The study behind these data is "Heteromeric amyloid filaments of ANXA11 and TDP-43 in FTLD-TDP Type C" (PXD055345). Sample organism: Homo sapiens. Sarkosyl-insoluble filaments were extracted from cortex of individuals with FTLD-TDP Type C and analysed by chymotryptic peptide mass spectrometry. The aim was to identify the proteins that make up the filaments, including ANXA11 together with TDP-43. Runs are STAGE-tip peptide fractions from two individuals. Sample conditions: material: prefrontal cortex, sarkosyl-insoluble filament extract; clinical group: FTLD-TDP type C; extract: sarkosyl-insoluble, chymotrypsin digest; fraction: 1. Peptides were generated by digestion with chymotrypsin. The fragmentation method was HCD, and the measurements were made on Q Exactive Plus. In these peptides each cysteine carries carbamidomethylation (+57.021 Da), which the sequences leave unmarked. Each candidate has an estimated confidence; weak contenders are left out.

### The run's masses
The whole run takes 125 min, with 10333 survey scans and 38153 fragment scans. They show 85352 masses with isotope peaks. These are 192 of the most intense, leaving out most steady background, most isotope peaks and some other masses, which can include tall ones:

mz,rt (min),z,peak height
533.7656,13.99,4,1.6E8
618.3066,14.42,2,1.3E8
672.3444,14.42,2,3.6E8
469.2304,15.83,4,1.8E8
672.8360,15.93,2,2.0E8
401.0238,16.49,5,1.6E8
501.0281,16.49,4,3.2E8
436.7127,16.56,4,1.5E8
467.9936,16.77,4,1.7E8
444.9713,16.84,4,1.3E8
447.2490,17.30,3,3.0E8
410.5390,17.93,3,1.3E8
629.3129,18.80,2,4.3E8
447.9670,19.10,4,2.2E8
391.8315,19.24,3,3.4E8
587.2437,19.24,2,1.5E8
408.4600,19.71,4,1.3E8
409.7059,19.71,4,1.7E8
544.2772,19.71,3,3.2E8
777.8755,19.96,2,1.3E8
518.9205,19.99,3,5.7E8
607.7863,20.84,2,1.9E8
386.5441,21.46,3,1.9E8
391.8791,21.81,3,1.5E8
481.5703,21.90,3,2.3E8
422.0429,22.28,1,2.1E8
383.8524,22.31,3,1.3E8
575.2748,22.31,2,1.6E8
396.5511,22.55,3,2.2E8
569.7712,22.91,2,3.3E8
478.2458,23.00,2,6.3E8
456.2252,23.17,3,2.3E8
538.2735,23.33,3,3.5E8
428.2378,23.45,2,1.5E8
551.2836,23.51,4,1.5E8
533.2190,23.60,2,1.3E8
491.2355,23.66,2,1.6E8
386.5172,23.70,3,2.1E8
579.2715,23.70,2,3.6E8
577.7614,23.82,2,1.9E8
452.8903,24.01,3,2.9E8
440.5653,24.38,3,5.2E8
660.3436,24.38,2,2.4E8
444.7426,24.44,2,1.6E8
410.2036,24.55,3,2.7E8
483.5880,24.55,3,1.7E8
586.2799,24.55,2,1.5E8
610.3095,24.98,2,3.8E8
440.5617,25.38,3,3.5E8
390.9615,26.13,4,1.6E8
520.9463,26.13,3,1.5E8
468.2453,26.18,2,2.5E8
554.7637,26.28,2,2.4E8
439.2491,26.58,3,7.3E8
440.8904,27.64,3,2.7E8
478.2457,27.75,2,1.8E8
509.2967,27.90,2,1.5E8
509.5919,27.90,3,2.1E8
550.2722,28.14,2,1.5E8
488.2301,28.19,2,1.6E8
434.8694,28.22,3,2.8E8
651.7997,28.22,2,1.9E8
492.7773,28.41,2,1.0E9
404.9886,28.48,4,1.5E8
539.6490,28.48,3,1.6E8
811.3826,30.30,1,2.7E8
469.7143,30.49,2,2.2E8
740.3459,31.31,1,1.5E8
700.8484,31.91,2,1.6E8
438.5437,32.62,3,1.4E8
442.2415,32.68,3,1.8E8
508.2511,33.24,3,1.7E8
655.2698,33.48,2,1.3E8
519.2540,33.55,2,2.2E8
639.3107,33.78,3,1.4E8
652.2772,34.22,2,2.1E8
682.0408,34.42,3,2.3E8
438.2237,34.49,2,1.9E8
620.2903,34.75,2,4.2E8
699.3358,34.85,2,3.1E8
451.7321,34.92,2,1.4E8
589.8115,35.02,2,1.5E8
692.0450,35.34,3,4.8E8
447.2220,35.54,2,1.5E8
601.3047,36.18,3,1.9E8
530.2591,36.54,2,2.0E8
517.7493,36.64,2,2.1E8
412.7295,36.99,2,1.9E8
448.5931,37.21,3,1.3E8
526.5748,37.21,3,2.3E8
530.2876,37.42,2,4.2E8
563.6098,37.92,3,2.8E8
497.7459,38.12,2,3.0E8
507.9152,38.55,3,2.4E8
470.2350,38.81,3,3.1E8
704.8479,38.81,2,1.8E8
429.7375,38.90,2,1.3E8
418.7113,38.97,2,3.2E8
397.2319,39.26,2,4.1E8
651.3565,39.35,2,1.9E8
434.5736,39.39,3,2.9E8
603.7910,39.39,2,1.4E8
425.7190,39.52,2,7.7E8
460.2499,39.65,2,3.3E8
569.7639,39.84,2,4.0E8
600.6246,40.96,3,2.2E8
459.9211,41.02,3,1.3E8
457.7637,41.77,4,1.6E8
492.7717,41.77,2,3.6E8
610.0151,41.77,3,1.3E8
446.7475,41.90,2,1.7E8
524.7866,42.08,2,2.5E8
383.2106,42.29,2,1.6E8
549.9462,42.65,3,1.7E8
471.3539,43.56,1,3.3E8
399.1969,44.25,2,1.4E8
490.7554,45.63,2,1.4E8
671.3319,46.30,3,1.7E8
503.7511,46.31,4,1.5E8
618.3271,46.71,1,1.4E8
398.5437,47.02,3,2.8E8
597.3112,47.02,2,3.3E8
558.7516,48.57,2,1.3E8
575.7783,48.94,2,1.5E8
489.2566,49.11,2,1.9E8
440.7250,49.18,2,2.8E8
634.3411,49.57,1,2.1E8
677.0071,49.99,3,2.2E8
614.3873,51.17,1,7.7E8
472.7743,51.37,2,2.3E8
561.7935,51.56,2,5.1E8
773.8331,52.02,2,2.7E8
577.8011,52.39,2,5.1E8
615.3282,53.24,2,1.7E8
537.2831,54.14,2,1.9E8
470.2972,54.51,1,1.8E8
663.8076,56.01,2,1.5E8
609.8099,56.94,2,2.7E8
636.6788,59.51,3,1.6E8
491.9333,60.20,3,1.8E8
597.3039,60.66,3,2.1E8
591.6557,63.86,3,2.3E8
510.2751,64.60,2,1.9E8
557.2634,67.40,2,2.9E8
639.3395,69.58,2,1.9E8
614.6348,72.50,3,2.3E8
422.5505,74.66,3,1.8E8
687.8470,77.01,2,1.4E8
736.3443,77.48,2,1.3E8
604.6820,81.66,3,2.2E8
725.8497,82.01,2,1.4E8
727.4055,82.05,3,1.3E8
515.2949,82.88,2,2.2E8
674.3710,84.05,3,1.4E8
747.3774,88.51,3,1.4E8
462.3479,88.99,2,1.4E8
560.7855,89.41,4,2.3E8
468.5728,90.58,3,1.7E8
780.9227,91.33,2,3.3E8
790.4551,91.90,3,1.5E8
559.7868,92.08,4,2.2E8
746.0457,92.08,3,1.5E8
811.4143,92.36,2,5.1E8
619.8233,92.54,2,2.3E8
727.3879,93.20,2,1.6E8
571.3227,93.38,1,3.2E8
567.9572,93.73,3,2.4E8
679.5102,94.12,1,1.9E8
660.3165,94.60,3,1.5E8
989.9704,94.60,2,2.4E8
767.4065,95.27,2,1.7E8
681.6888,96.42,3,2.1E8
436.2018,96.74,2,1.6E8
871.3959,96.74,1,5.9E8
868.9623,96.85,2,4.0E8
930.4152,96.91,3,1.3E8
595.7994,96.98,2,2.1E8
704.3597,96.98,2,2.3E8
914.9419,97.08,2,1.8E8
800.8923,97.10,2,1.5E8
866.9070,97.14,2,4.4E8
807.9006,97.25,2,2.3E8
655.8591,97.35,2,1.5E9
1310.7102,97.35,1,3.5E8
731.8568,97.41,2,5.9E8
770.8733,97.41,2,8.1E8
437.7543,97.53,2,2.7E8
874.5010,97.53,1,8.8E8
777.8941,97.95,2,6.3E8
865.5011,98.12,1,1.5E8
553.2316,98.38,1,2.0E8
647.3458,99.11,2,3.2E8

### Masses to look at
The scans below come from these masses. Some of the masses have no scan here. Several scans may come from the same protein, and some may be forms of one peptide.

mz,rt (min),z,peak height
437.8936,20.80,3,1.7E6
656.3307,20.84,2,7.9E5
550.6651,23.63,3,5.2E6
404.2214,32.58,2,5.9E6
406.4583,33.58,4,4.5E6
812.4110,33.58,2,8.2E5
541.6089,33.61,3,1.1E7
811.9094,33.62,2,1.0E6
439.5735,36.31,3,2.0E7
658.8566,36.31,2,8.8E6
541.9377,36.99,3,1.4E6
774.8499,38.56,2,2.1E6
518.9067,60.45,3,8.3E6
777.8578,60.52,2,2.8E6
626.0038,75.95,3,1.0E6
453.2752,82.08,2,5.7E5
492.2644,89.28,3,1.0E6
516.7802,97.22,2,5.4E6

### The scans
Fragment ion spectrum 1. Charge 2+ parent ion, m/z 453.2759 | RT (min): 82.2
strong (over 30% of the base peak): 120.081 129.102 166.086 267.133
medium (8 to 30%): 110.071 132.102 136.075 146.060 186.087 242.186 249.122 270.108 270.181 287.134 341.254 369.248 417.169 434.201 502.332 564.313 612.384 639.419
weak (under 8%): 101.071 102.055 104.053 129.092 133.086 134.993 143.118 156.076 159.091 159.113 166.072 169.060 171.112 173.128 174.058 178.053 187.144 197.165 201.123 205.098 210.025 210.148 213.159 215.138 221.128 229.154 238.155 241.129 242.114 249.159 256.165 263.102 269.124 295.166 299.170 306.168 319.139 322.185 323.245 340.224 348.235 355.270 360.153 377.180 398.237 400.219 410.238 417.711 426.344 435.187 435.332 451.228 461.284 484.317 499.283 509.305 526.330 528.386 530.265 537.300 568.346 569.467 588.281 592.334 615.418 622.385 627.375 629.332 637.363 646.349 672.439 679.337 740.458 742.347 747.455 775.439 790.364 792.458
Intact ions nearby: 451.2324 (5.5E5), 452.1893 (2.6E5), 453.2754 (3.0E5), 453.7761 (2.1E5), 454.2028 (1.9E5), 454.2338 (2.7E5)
Leading candidate: LKVLGQTF
Match probability: 0.80
Peak assignments:
101.071  imm Q
120.081  imm F
166.086  y(1)
242.186  b(2)
249.122  y(2)-18
267.133  y(2)
269.124  GQT-18 internal
270.181  VLG internal
287.134  GQT internal
299.170  LGQ internal
323.245  b(3)-18
341.254  b(3)
377.180  y(3)-18
398.237  VLGQ internal
400.219  LGQT internal
434.201  y(4)-18
435.187  y(4)-17
622.385  b(6)-17
639.419  b(6)
646.349  y(6)-18
775.439  y(7)-17
792.458  y(7)

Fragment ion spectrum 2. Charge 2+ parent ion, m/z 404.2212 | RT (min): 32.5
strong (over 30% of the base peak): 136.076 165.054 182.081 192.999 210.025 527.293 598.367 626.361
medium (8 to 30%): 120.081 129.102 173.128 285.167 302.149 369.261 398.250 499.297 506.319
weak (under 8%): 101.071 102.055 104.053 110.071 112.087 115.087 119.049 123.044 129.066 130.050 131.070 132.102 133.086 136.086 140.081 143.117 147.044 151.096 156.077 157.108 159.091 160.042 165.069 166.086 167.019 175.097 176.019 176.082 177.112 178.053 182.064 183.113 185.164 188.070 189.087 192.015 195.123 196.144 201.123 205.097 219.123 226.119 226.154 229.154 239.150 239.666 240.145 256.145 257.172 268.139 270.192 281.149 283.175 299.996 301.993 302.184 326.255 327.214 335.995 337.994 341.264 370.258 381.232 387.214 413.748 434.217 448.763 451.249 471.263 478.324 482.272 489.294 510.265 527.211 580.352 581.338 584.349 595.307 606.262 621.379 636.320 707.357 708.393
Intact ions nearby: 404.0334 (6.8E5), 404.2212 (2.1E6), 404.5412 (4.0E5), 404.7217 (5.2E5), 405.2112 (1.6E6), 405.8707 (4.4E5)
Leading candidate: RLGAEVY
Match probability: 0.50
Competing matches: RIGAEVY (prob. 0.50)
Peak assignments (best match):
102.055  imm E
112.087  imm R-17
136.076  imm Y
182.081  y(1)
270.192  b(2)
281.149  y(2)
327.214  b(3)
370.258  a(4)
398.250  b(4)
499.297  a(5)
510.265  b(5)-17
527.293  b(5)
598.367  a(6)
626.361  b(6)

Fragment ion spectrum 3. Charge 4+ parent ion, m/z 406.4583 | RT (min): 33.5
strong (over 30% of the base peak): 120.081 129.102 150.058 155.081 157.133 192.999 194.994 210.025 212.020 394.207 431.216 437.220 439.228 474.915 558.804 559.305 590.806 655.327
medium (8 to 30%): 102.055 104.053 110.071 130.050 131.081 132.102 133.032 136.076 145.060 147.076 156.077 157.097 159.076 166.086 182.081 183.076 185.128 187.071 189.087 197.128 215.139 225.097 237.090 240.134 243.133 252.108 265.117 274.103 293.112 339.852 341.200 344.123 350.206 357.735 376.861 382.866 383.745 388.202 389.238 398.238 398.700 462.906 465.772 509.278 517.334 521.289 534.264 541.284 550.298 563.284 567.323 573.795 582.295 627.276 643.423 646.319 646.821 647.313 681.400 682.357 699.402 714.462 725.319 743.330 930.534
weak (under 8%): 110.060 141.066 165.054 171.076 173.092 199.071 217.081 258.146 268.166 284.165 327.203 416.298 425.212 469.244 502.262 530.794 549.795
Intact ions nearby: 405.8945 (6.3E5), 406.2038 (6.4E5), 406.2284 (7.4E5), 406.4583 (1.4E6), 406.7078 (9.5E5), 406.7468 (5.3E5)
Leading candidate: EALELRDNDKTRY
Match probability: 0.99
Peak assignments:
102.055  a(1)
136.076  imm Y
173.092  a(2)
182.081  y(1)
183.076  b(2)-18
284.165  y(4)^2
394.207  y(9)^3
398.700  y(6)^2
437.220  y(10)^3
439.228  y(3)
474.915  y(11)^3
534.264  y(8)^2
550.298  y(4)-17
567.323  y(4)
582.295  y(9)-17^2
590.806  y(9)^2
646.319  y(10)-18^2
646.821  y(10)-18^2+i
655.327  y(10)^2
682.357  y(5)
Another precursor seems to contribute: VGESEANIRKL/3 at m/z 405.89, with y(1) 132.102, b(2) 157.097, y(3) 416.298, y(5) 643.423, y(6) 714.462, y(8) 930.534

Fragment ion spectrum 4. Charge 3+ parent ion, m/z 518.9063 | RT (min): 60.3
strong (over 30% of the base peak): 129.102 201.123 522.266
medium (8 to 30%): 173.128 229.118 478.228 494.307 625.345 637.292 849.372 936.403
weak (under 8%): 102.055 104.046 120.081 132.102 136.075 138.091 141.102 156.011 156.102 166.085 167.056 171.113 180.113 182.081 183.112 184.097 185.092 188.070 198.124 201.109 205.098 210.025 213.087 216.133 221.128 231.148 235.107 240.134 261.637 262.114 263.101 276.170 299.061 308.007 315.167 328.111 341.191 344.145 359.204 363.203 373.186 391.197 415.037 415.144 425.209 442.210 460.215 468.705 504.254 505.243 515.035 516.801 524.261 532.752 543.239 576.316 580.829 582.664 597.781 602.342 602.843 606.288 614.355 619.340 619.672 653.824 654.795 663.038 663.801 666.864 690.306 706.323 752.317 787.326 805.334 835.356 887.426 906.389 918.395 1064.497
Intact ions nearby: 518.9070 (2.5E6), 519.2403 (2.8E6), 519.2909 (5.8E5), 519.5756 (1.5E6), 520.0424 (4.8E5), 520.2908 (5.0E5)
Leading candidate: DLDFKSPDDPSRY
Match probability: 0.99
Peak assignments:
120.081  imm F
136.075  imm Y
182.081  y(1)
185.092  SP internal
198.124  KS-18 internal
201.123  a(2)
213.087  PD internal
216.133  KS internal
229.118  b(2)
235.107  DF-28 internal
261.637  y(4)^2
263.101  DF internal
276.170  FK internal
328.111  PDD internal
341.191  PSR internal
344.145  b(3)
363.203  FKS internal
391.197  DFK internal
415.144  SPDD internal
425.209  y(3)
468.705  y(8)^2
478.228  DFKS internal
504.254  y(4)-18
505.243  y(4)-17
522.266  y(4)
532.752  y(9)^2
606.288  y(10)^2
637.292  y(5)
654.795  y(11)-18^2
663.801  y(11)^2
752.317  y(6)
849.372  y(7)
918.395  y(8)-18
936.403  y(8)
1064.497  y(9)

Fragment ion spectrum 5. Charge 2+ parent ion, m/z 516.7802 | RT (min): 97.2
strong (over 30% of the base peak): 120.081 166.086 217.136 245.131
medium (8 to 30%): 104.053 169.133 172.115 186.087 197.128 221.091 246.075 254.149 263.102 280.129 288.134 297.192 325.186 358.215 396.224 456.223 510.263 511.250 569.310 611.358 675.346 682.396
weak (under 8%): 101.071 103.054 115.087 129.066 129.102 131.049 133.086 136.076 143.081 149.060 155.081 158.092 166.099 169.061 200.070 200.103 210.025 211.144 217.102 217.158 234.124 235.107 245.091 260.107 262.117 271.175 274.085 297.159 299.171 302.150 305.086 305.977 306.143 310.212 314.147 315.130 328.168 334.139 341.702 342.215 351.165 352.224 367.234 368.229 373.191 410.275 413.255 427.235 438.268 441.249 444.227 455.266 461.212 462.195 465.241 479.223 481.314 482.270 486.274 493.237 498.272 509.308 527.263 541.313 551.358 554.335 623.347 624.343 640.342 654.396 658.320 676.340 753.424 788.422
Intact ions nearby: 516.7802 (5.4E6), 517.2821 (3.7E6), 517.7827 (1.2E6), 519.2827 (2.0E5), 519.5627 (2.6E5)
Leading candidate: MILPVGAANF
Match probability: 0.99
Peak assignments:
101.071  GA-28 internal
104.053  imm M
115.087  AA-28 internal
120.081  imm F
129.066  GA internal
143.081  AA internal
158.092  AN-28 internal
166.086  y(1)
169.133  PV-28 internal
186.087  AN internal
197.128  PV internal
200.103  GAA internal
211.144  LP internal
217.136  a(2)
245.131  b(2)
254.149  PVG internal
262.117  y(2)-18
263.102  y(2)-17
280.129  y(2)
299.171  VGAA internal
310.212  LPV internal
314.147  GAAN internal
325.186  PVGA internal
334.139  y(3)-17
351.165  y(3)
358.215  b(3)
367.234  LPVG internal
396.224  PVGAA internal
455.266  b(4)
462.195  y(5)-17
479.223  y(5)
510.263  PVGAAN internal
554.335  b(5)
611.358  b(6)
654.396  a(7)
658.320  y(7)-17
675.346  y(7)
682.396  b(7)
753.424  b(8)
788.422  y(8)

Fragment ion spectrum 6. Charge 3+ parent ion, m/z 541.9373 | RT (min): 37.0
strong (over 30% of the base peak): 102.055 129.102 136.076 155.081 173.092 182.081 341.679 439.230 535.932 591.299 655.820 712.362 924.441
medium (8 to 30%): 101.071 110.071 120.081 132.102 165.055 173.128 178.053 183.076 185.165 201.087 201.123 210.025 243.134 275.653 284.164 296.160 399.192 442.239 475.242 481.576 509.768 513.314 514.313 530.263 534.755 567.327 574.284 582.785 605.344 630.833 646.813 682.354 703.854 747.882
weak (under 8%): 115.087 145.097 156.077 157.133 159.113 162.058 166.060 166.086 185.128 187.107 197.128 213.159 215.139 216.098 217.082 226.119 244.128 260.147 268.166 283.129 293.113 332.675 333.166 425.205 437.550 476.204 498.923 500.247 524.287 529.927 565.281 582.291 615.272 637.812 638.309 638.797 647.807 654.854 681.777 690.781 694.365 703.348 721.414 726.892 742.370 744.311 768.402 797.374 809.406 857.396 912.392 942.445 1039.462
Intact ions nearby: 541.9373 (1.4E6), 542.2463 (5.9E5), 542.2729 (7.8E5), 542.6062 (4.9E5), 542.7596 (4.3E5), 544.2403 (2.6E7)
Compared with scan 3, the neutral mass is about 0.99 Da heavier. The peaks in common include that scan's y(1), y(3), y(4), y(4)^2 and y(5). Moved by the same mass, divided by the ion's charge: that scan's y(6)^2 to 399.192, y(8)^2 to 534.755, y(9)^2 to 591.299, y(10)^2 to 655.820, y(10)^3 to 437.550.
Leading candidate: EALELRDN(+0.98)DKTRY
Match probability: 0.99
Peak assignments:
102.055  a(1)
136.076  imm Y
157.133  AL-28 internal
173.092  a(2)
182.081  y(1)
183.076  b(2)-18
185.128  AL internal
201.087  b(2)
215.139  LE-28 internal
243.134  LE internal
244.128  DK internal
275.653  y(4)-17^2
284.164  y(4)^2
296.160  b(3)-18
332.675  y(5)-18^2
333.166  y(5)-17^2
341.679  y(5)^2
399.192  y(6)^2
425.205  b(4)-18
437.550  y(10)^3
439.230  y(3)
475.242  y(11)^3
498.923  y(12)^3
500.247  LRDN(+0.98) internal
534.755  y(8)^2
535.932  precursor-18^3
567.327  y(4)
582.291  y(9)-18^2
582.785  y(9)-17^2
591.299  y(9)^2
646.813  y(10)-18^2
655.820  y(10)^2
682.354  y(5)
703.854  y(11)-17^2
712.362  y(11)^2
747.882  y(12)^2
797.374  y(6)
924.441  b(8)-18
942.445  b(8)
1039.462  b(9)-18

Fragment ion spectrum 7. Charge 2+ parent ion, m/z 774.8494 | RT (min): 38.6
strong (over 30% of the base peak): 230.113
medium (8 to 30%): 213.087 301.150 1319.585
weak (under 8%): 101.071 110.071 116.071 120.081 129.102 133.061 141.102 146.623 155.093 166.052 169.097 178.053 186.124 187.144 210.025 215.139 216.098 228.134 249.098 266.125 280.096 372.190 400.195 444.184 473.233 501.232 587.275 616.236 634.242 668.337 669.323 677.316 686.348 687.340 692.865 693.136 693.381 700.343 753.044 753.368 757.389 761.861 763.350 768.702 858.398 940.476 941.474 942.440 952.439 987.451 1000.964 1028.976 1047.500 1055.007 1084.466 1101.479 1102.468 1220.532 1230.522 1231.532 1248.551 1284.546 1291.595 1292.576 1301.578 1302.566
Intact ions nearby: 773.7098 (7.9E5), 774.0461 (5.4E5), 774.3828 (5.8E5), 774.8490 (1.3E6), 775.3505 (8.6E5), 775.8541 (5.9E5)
Leading candidate: GKDATNVGDEGGFAPN
Match probability: 0.99
Peak assignments:
120.081  imm F
133.061  y(1)
169.097  b(2)-17
186.124  b(2)
213.087  y(2)-17
216.098  TN internal
230.113  y(2)
301.150  b(3)
372.190  b(4)
473.233  b(5)
587.275  b(6)
668.337  b(7)-18
669.323  b(7)-17
686.348  b(7)
858.398  b(9)
1084.466  b(12)-17
1101.479  b(12)
1231.532  b(13)-17
1248.551  b(13)
1291.595  a(14)
1301.578  b(14)-18
1302.566  b(14)-17
1319.585  b(14)

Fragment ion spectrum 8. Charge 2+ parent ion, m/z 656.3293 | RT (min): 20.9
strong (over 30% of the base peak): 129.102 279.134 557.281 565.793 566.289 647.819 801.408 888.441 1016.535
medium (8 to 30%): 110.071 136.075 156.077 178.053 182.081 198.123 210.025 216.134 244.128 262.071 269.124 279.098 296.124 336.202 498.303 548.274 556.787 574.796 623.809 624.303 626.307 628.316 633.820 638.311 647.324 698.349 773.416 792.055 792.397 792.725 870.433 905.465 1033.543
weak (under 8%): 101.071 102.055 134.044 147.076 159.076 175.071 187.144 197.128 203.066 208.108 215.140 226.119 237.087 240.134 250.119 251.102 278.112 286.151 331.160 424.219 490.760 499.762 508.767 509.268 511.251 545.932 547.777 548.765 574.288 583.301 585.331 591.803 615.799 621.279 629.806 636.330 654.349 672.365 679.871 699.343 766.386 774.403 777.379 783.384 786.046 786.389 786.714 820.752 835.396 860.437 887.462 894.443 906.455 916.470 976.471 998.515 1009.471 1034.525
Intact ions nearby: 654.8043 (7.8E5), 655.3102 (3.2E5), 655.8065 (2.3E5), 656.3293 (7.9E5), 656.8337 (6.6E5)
Leading candidate: ERLVSSESKNY
Match probability: 0.99
Peak assignments:
102.055  a(1)
136.075  imm Y
147.076  SS-28 internal
175.071  SS internal
182.081  y(1)
198.123  SK-18 internal
216.134  SK internal
269.124  b(2)-17
278.112  y(2)-18
279.098  y(2)-17
286.151  b(2)
296.124  y(2)
424.219  y(3)
498.303  b(4)
499.762  b(9)-18^2
508.767  b(9)^2
509.268  b(9)^2+i
511.251  y(4)
556.787  b(10)-18^2
557.281  b(10)-17^2
565.793  b(10)^2
583.301  y(10)-17^2
585.331  b(5)
591.803  y(10)^2
647.324  precursor-18^2
647.819  precursor-17^2
654.349  b(6)-18
672.365  b(6)
773.416  a(7)
801.408  b(7)
870.433  b(8)-18
888.441  b(8)
1016.535  b(9)

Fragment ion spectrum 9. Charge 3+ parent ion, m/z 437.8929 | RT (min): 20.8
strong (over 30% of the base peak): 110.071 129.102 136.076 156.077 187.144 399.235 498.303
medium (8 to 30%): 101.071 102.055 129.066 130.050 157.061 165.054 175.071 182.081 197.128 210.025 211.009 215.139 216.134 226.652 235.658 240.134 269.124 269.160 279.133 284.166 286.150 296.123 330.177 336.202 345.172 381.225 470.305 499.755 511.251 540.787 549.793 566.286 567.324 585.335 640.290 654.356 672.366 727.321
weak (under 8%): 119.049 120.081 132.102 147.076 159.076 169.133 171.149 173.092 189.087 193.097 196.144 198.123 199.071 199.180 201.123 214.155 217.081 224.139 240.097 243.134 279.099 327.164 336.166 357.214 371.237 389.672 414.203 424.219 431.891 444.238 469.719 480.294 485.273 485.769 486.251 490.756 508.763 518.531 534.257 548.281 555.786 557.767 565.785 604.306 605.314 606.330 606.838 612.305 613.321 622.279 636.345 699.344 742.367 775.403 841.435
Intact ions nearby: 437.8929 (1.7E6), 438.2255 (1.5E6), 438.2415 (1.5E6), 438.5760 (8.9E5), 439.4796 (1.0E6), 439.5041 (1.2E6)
The same neutral mass as scan 8, in a different charge state and at about the same time. The peaks in common include that scan's b(5), b(6), b(9)^2, b(10)^2, y(1), y(2), y(3) and y(4).
Leading candidate: ERLVSSESKNY
Match probability: 0.90
Peak assignments:
102.055  a(1)
136.076  imm Y
182.081  y(1)
269.124  b(2)-17
279.099  y(2)-17
284.166  b(5)-18^2
286.150  b(2)
296.123  y(2)
330.177  SKN internal
371.237  a(3)
381.225  b(3)-18
399.235  b(3)
424.219  y(3)
431.891  precursor-18^3
470.305  a(4)
480.294  b(4)-18
498.303  b(4)
508.763  b(9)^2
511.251  y(4)
565.785  b(10)^2
567.324  b(5)-18
585.335  b(5)
622.279  y(5)-18
640.290  y(5)
654.356  b(6)-18
672.366  b(6)
727.321  y(6)

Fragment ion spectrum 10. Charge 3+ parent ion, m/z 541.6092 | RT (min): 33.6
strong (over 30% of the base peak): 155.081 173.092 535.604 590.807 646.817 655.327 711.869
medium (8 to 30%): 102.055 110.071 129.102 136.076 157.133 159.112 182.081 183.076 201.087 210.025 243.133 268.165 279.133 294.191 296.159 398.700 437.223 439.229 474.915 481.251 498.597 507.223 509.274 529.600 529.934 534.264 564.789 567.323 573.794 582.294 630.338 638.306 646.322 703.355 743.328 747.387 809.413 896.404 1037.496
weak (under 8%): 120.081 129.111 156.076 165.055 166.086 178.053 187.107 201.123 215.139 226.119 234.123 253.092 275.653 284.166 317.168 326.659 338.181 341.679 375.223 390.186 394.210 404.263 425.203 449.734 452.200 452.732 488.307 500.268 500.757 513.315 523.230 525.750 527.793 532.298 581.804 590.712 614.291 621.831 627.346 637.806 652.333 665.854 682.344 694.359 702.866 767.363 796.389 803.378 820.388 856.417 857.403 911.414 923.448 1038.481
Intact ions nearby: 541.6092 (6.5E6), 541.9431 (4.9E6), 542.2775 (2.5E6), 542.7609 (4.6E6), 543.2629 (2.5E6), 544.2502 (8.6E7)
Same neutral mass as scan 3, in a different charge state and at about the same time. The peaks in common include that scan's y(4)^2, y(5), y(6)^2, y(8)^2, y(9)^2, y(10)^2, y(10)^3 and y(11)^3.
Leading candidate: EALELRDNDKTRY
Match probability: 0.99
Peak assignments:
102.055  a(1)
136.076  imm Y
173.092  a(2)
182.081  y(1)
183.076  b(2)-18
201.087  b(2)
215.139  LE-28 internal
243.133  LE internal
275.653  y(4)-17^2
284.166  y(4)^2
296.159  b(3)-18
338.181  y(2)
341.679  y(5)^2
390.186  y(6)-17^2
398.700  y(6)^2
425.203  b(4)-18
437.223  y(10)^3
439.229  y(3)
474.915  y(11)^3
498.597  y(12)^3
525.750  y(8)-17^2
534.264  y(8)^2
535.604  precursor-18^3
567.323  y(4)
581.804  y(9)-18^2
582.294  y(9)-17^2
590.807  y(9)^2
646.322  y(10)-18^2
646.817  y(10)-17^2
655.327  y(10)^2
682.344  y(5)
702.866  y(11)-18^2
703.355  y(11)-17^2
711.869  y(11)^2
747.387  y(12)^2
796.389  y(6)
809.413  b(7)-18
911.414  y(7)
923.448  b(8)-18
1038.481  b(9)-18

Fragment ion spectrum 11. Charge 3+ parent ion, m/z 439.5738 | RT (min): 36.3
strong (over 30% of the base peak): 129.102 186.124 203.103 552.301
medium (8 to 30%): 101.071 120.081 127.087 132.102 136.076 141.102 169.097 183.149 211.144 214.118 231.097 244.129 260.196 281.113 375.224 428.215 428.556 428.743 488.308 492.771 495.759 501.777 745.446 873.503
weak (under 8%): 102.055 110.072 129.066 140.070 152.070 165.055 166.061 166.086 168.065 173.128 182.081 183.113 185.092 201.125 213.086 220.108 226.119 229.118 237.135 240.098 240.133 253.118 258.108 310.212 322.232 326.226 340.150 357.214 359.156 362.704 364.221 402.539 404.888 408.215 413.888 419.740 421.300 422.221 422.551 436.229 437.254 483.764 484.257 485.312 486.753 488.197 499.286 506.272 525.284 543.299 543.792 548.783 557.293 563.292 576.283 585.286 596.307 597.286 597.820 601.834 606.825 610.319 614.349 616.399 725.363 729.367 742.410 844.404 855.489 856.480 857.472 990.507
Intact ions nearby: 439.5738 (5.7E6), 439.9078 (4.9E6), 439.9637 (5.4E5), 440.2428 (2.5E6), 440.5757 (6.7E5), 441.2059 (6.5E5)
Leading candidate: NVTEQEKIDKL
Match probability: 0.99
Peak assignments:
101.071  imm Q
102.055  imm E
132.102  y(1)
186.124  a(2)
214.118  b(2)
260.196  y(2)
357.214  y(3)-18
359.156  TEQ internal
364.221  y(6)-18^2
375.224  y(3)
428.743  y(7)-17^2
437.254  y(7)^2
488.197  TEQE internal
488.308  y(4)
492.771  y(8)-18^2
499.286  QEKI internal
501.777  y(8)^2
543.299  y(9)-18^2
543.792  y(9)-17^2
552.301  y(9)^2
601.834  y(10)^2
616.399  y(5)
745.446  y(6)
855.489  y(7)-18
856.480  y(7)-17
873.503  y(7)

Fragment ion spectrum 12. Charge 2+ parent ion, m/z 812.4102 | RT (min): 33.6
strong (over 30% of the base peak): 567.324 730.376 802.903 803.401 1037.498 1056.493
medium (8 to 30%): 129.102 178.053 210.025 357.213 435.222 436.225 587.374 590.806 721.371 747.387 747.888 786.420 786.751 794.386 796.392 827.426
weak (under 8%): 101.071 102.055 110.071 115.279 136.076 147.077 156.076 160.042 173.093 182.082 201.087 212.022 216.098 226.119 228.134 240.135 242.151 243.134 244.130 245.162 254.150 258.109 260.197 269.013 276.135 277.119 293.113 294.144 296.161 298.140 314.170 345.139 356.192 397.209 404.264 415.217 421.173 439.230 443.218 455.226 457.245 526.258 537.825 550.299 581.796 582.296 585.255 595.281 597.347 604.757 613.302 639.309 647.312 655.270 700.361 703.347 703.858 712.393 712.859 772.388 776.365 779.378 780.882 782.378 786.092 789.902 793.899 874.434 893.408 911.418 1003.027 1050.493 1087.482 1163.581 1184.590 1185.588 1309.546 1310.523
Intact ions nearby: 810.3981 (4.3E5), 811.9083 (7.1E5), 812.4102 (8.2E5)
Leading candidate: EALELRDNDKTRY selected as M+1
Match probability: 0.99
Peak assignments:
102.055  a(1)
136.076  imm Y
173.093  a(2)
182.082  y(1)
201.087  b(2)
243.134  LE internal
244.130  DK internal
296.161  b(3)-18
314.170  b(3)
439.230  y(3)
550.299  y(4)-17
567.324  y(4)
581.796  y(9)-18^2
582.296  y(9)-17^2
590.806  y(9)^2
712.393  b(6)
712.859  b(12)-17^2
721.371  b(12)^2
747.387  y(12)^2
747.888  y(12)^2+i
796.392  y(6)
802.903  precursor-18^2
803.401  precursor-17^2
827.426  b(7)
893.408  y(7)-18
911.418  y(7)
1050.493  y(8)-17
1056.493  b(9)
1163.581  y(9)-17
1184.590  b(10)
1185.588  b(10)+i

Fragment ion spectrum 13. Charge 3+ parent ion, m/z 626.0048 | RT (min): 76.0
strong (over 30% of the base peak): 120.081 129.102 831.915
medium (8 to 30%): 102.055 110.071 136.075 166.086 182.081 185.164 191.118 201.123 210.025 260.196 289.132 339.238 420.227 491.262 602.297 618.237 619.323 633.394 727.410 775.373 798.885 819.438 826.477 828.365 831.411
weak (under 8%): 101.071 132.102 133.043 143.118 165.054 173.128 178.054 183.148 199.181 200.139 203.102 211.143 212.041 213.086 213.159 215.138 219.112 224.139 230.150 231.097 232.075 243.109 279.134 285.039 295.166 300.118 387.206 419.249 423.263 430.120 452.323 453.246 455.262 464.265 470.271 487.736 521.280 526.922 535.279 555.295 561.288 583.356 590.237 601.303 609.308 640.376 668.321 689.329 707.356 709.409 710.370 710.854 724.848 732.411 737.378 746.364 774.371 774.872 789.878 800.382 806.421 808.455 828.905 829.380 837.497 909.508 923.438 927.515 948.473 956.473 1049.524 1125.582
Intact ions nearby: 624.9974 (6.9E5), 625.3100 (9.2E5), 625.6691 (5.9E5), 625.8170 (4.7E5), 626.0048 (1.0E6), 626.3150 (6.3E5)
Leading candidate: KVNQIGSVTESLQACKL selected as M+1
Match probability: 0.65
Competing matches: KVNQIGSVTESIQACKL selected as M+1 (prob. 0.30)
Peak assignments (best match):
101.071  imm Q
102.055  imm E
132.102  y(1)
133.043  imm C(cam)
211.143  b(2)-17
260.196  y(2)
420.227  y(3)
453.246  b(4)-17
455.262  b(9)-18^2
464.265  b(9)^2
470.271  b(4)
491.262  y(4)
583.356  b(5)
602.297  y(5)-17
609.308  y(11)-18^2
619.323  y(5)
640.376  b(6)
727.410  b(7)
732.411  y(6)
819.438  y(7)
826.477  b(8)
909.508  b(9)-18
927.515  b(9)
948.473  y(8)
1049.524  y(9)
1125.582  b(11)-18

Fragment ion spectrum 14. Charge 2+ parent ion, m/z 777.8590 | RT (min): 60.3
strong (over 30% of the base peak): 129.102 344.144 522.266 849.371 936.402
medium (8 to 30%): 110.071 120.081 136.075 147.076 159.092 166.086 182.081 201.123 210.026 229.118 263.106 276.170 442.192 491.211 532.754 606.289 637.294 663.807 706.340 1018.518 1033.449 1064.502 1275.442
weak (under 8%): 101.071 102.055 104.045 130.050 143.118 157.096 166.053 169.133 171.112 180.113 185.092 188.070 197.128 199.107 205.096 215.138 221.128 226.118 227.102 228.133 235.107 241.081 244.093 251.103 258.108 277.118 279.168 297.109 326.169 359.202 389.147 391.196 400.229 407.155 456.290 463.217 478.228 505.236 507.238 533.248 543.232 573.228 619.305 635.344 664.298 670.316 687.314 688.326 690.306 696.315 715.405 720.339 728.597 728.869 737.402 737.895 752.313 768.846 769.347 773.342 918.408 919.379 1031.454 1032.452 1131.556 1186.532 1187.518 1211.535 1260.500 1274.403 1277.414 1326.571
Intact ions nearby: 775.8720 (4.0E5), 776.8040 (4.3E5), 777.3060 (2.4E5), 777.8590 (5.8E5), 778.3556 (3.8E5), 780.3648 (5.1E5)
Same neutral mass as scan 4, in a different charge state and at about the same time. The peaks in common include scan 4's y(5), y(6), y(7), y(8), y(9), y(9)^2, y(10)^2 and y(11)^2.
Leading candidate: DLDFKSPDDPSRY
Match probability: 0.99
Peak assignments:
120.081  imm F
136.075  imm Y
157.096  SP-28 internal
182.081  y(1)
185.092  SP internal
201.123  a(2)
229.118  b(2)
276.170  FK internal
344.144  b(3)
391.196  DFK internal
463.217  a(4)
478.228  DFKS internal
491.211  b(4)
505.236  y(4)-17
522.266  y(4)
532.754  y(9)^2
606.289  y(10)^2
619.305  b(5)
637.294  y(5)
663.807  y(11)^2
687.314  b(12)^2
688.326  b(6)-18
706.340  b(6)
720.339  y(12)^2
752.313  y(6)
768.846  precursor-18^2
769.347  precursor-17^2
849.371  y(7)
918.408  b(8)
919.379  y(8)-17
936.402  y(8)
1033.449  b(9)
1064.502  y(9)
1326.571  y(11)

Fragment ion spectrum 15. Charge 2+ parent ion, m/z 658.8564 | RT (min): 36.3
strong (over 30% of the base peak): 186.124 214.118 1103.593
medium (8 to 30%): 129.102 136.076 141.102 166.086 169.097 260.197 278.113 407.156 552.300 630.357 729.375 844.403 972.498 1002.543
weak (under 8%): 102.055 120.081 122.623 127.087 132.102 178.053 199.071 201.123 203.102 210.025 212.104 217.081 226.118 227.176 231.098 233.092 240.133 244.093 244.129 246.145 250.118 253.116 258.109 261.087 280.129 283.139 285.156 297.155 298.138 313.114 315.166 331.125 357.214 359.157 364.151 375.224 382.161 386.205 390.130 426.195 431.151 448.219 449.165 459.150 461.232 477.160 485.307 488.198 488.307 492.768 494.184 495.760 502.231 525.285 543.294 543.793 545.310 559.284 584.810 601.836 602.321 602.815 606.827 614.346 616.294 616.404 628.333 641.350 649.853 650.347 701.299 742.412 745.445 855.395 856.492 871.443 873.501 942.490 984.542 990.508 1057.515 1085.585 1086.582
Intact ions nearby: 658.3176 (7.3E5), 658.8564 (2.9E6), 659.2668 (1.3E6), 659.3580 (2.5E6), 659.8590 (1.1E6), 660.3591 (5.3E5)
The same neutral mass as scan 11, in a different charge state and at about the same time. The peaks in common include that scan's y(2), y(3), y(4), y(5), y(6), y(7), y(9)^2 and y(10)^2.
Leading candidate: NVTEQEKIDKL
Match probability: 0.99
Peak assignments:
102.055  imm E
132.102  y(1)
186.124  a(2)
201.123  VT internal
203.102  TE-28 internal
214.118  b(2)
231.098  TE internal
244.129  DK internal
258.109  EQ internal
260.197  y(2)
297.155  b(3)-18
298.138  b(3)-17
315.166  b(3)
357.214  y(3)-18
359.157  TEQ internal
375.224  y(3)
386.205  QEK internal
426.195  b(4)-18
485.307  KIDK internal
488.198  TEQE internal
488.307  y(4)
492.768  y(8)-18^2
543.294  y(9)-18^2
543.793  y(9)-18^2+i
552.300  y(9)^2
601.836  y(10)^2
616.404  y(5)
649.853  precursor-18^2
650.347  precursor-17^2
745.445  y(6)
873.501  y(7)
942.490  b(8)
984.542  y(8)-18
1002.543  y(8)
1057.515  b(9)
1085.585  y(9)-18
1086.582  y(9)-18+i
1103.593  y(9)

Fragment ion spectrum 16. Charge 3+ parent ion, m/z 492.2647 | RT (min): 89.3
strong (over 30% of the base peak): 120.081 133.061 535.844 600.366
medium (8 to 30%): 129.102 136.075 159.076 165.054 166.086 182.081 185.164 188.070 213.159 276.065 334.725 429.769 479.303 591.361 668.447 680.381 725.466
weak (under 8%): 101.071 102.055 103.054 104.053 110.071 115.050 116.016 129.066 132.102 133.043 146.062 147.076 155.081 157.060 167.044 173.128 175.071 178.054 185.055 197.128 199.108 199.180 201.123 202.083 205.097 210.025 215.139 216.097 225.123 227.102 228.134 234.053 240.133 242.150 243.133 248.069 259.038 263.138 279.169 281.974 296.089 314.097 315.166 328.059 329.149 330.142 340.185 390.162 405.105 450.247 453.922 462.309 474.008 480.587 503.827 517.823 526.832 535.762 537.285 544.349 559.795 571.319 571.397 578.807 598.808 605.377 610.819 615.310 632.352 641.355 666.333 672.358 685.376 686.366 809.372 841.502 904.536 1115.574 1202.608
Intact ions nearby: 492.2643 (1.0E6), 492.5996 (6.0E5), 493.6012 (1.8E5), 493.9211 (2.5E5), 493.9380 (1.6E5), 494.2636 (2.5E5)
Leading candidate: DCELVPRRVAIF
Match probability: 0.99
Peak assignments:
102.055  imm E
120.081  imm F
133.043  imm C(cam)
166.086  y(1)
185.164  LV-28 internal
197.128  VP internal
213.159  LV internal
215.139  EL-28 internal
225.123  EL-18 internal
243.133  EL internal
248.069  a(2)
276.065  b(2)
279.169  y(2)
405.105  b(3)
429.769  y(7)^2
453.922  y(11)^3
479.303  y(8)^2
535.844  y(9)^2
591.361  y(10)-18^2
598.808  b(10)^2
600.366  y(10)^2
605.377  y(5)
680.381  y(11)^2
841.502  y(7)-17

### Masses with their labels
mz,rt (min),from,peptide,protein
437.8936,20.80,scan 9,ERLVSSESKNY,WFS1
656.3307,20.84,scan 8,ERLVSSESKNY,WFS1
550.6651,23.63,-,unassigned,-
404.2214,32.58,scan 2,RLGAEVY (I or L uncertain),ENO1 (or a close relative)
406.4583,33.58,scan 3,EALELRDNDKTRY,ENO1
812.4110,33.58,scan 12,EALELRDNDKTRY selected as M+1,ENO1
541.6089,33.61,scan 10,EALELRDNDKTRY,ENO1
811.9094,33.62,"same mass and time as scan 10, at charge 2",EALELRDNDKTRY,ENO1
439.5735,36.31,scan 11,NVTEQEKIDKL,ENO1
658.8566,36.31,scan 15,NVTEQEKIDKL,ENO1
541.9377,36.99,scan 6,EALELRDN(+0.98)DKTRY,ENO1
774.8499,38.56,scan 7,GKDATNVGDEGGFAPN,ENO1 (or a close relative)
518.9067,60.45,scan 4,DLDFKSPDDPSRY,ENO1
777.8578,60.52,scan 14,DLDFKSPDDPSRY,ENO1
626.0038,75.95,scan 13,KVNQIGSVTESLQACKL selected as M+1 (I or L uncertain),ENO1 (or a close relative)
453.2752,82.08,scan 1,LKVLGQTF (uncertain),"WFS1, if the peptide is right"
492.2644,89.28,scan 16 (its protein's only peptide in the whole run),DCELVPRRVAIF,RCC2 (rests on one peptide)
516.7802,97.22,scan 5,MILPVGAANF,ENO1

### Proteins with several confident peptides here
- Scans 2, 3, 4, 5, 6, 7, 10, 11, 12, 13, 14 and 15: 7 peptides of Alpha-enolase (ENO1, P06733). These scans cover residues 45-57, 83-93, 169-178, 183-189, 201-216, 258-270 and 343-359 of its 434 residues. 3 of the peptides could also come from a close relative.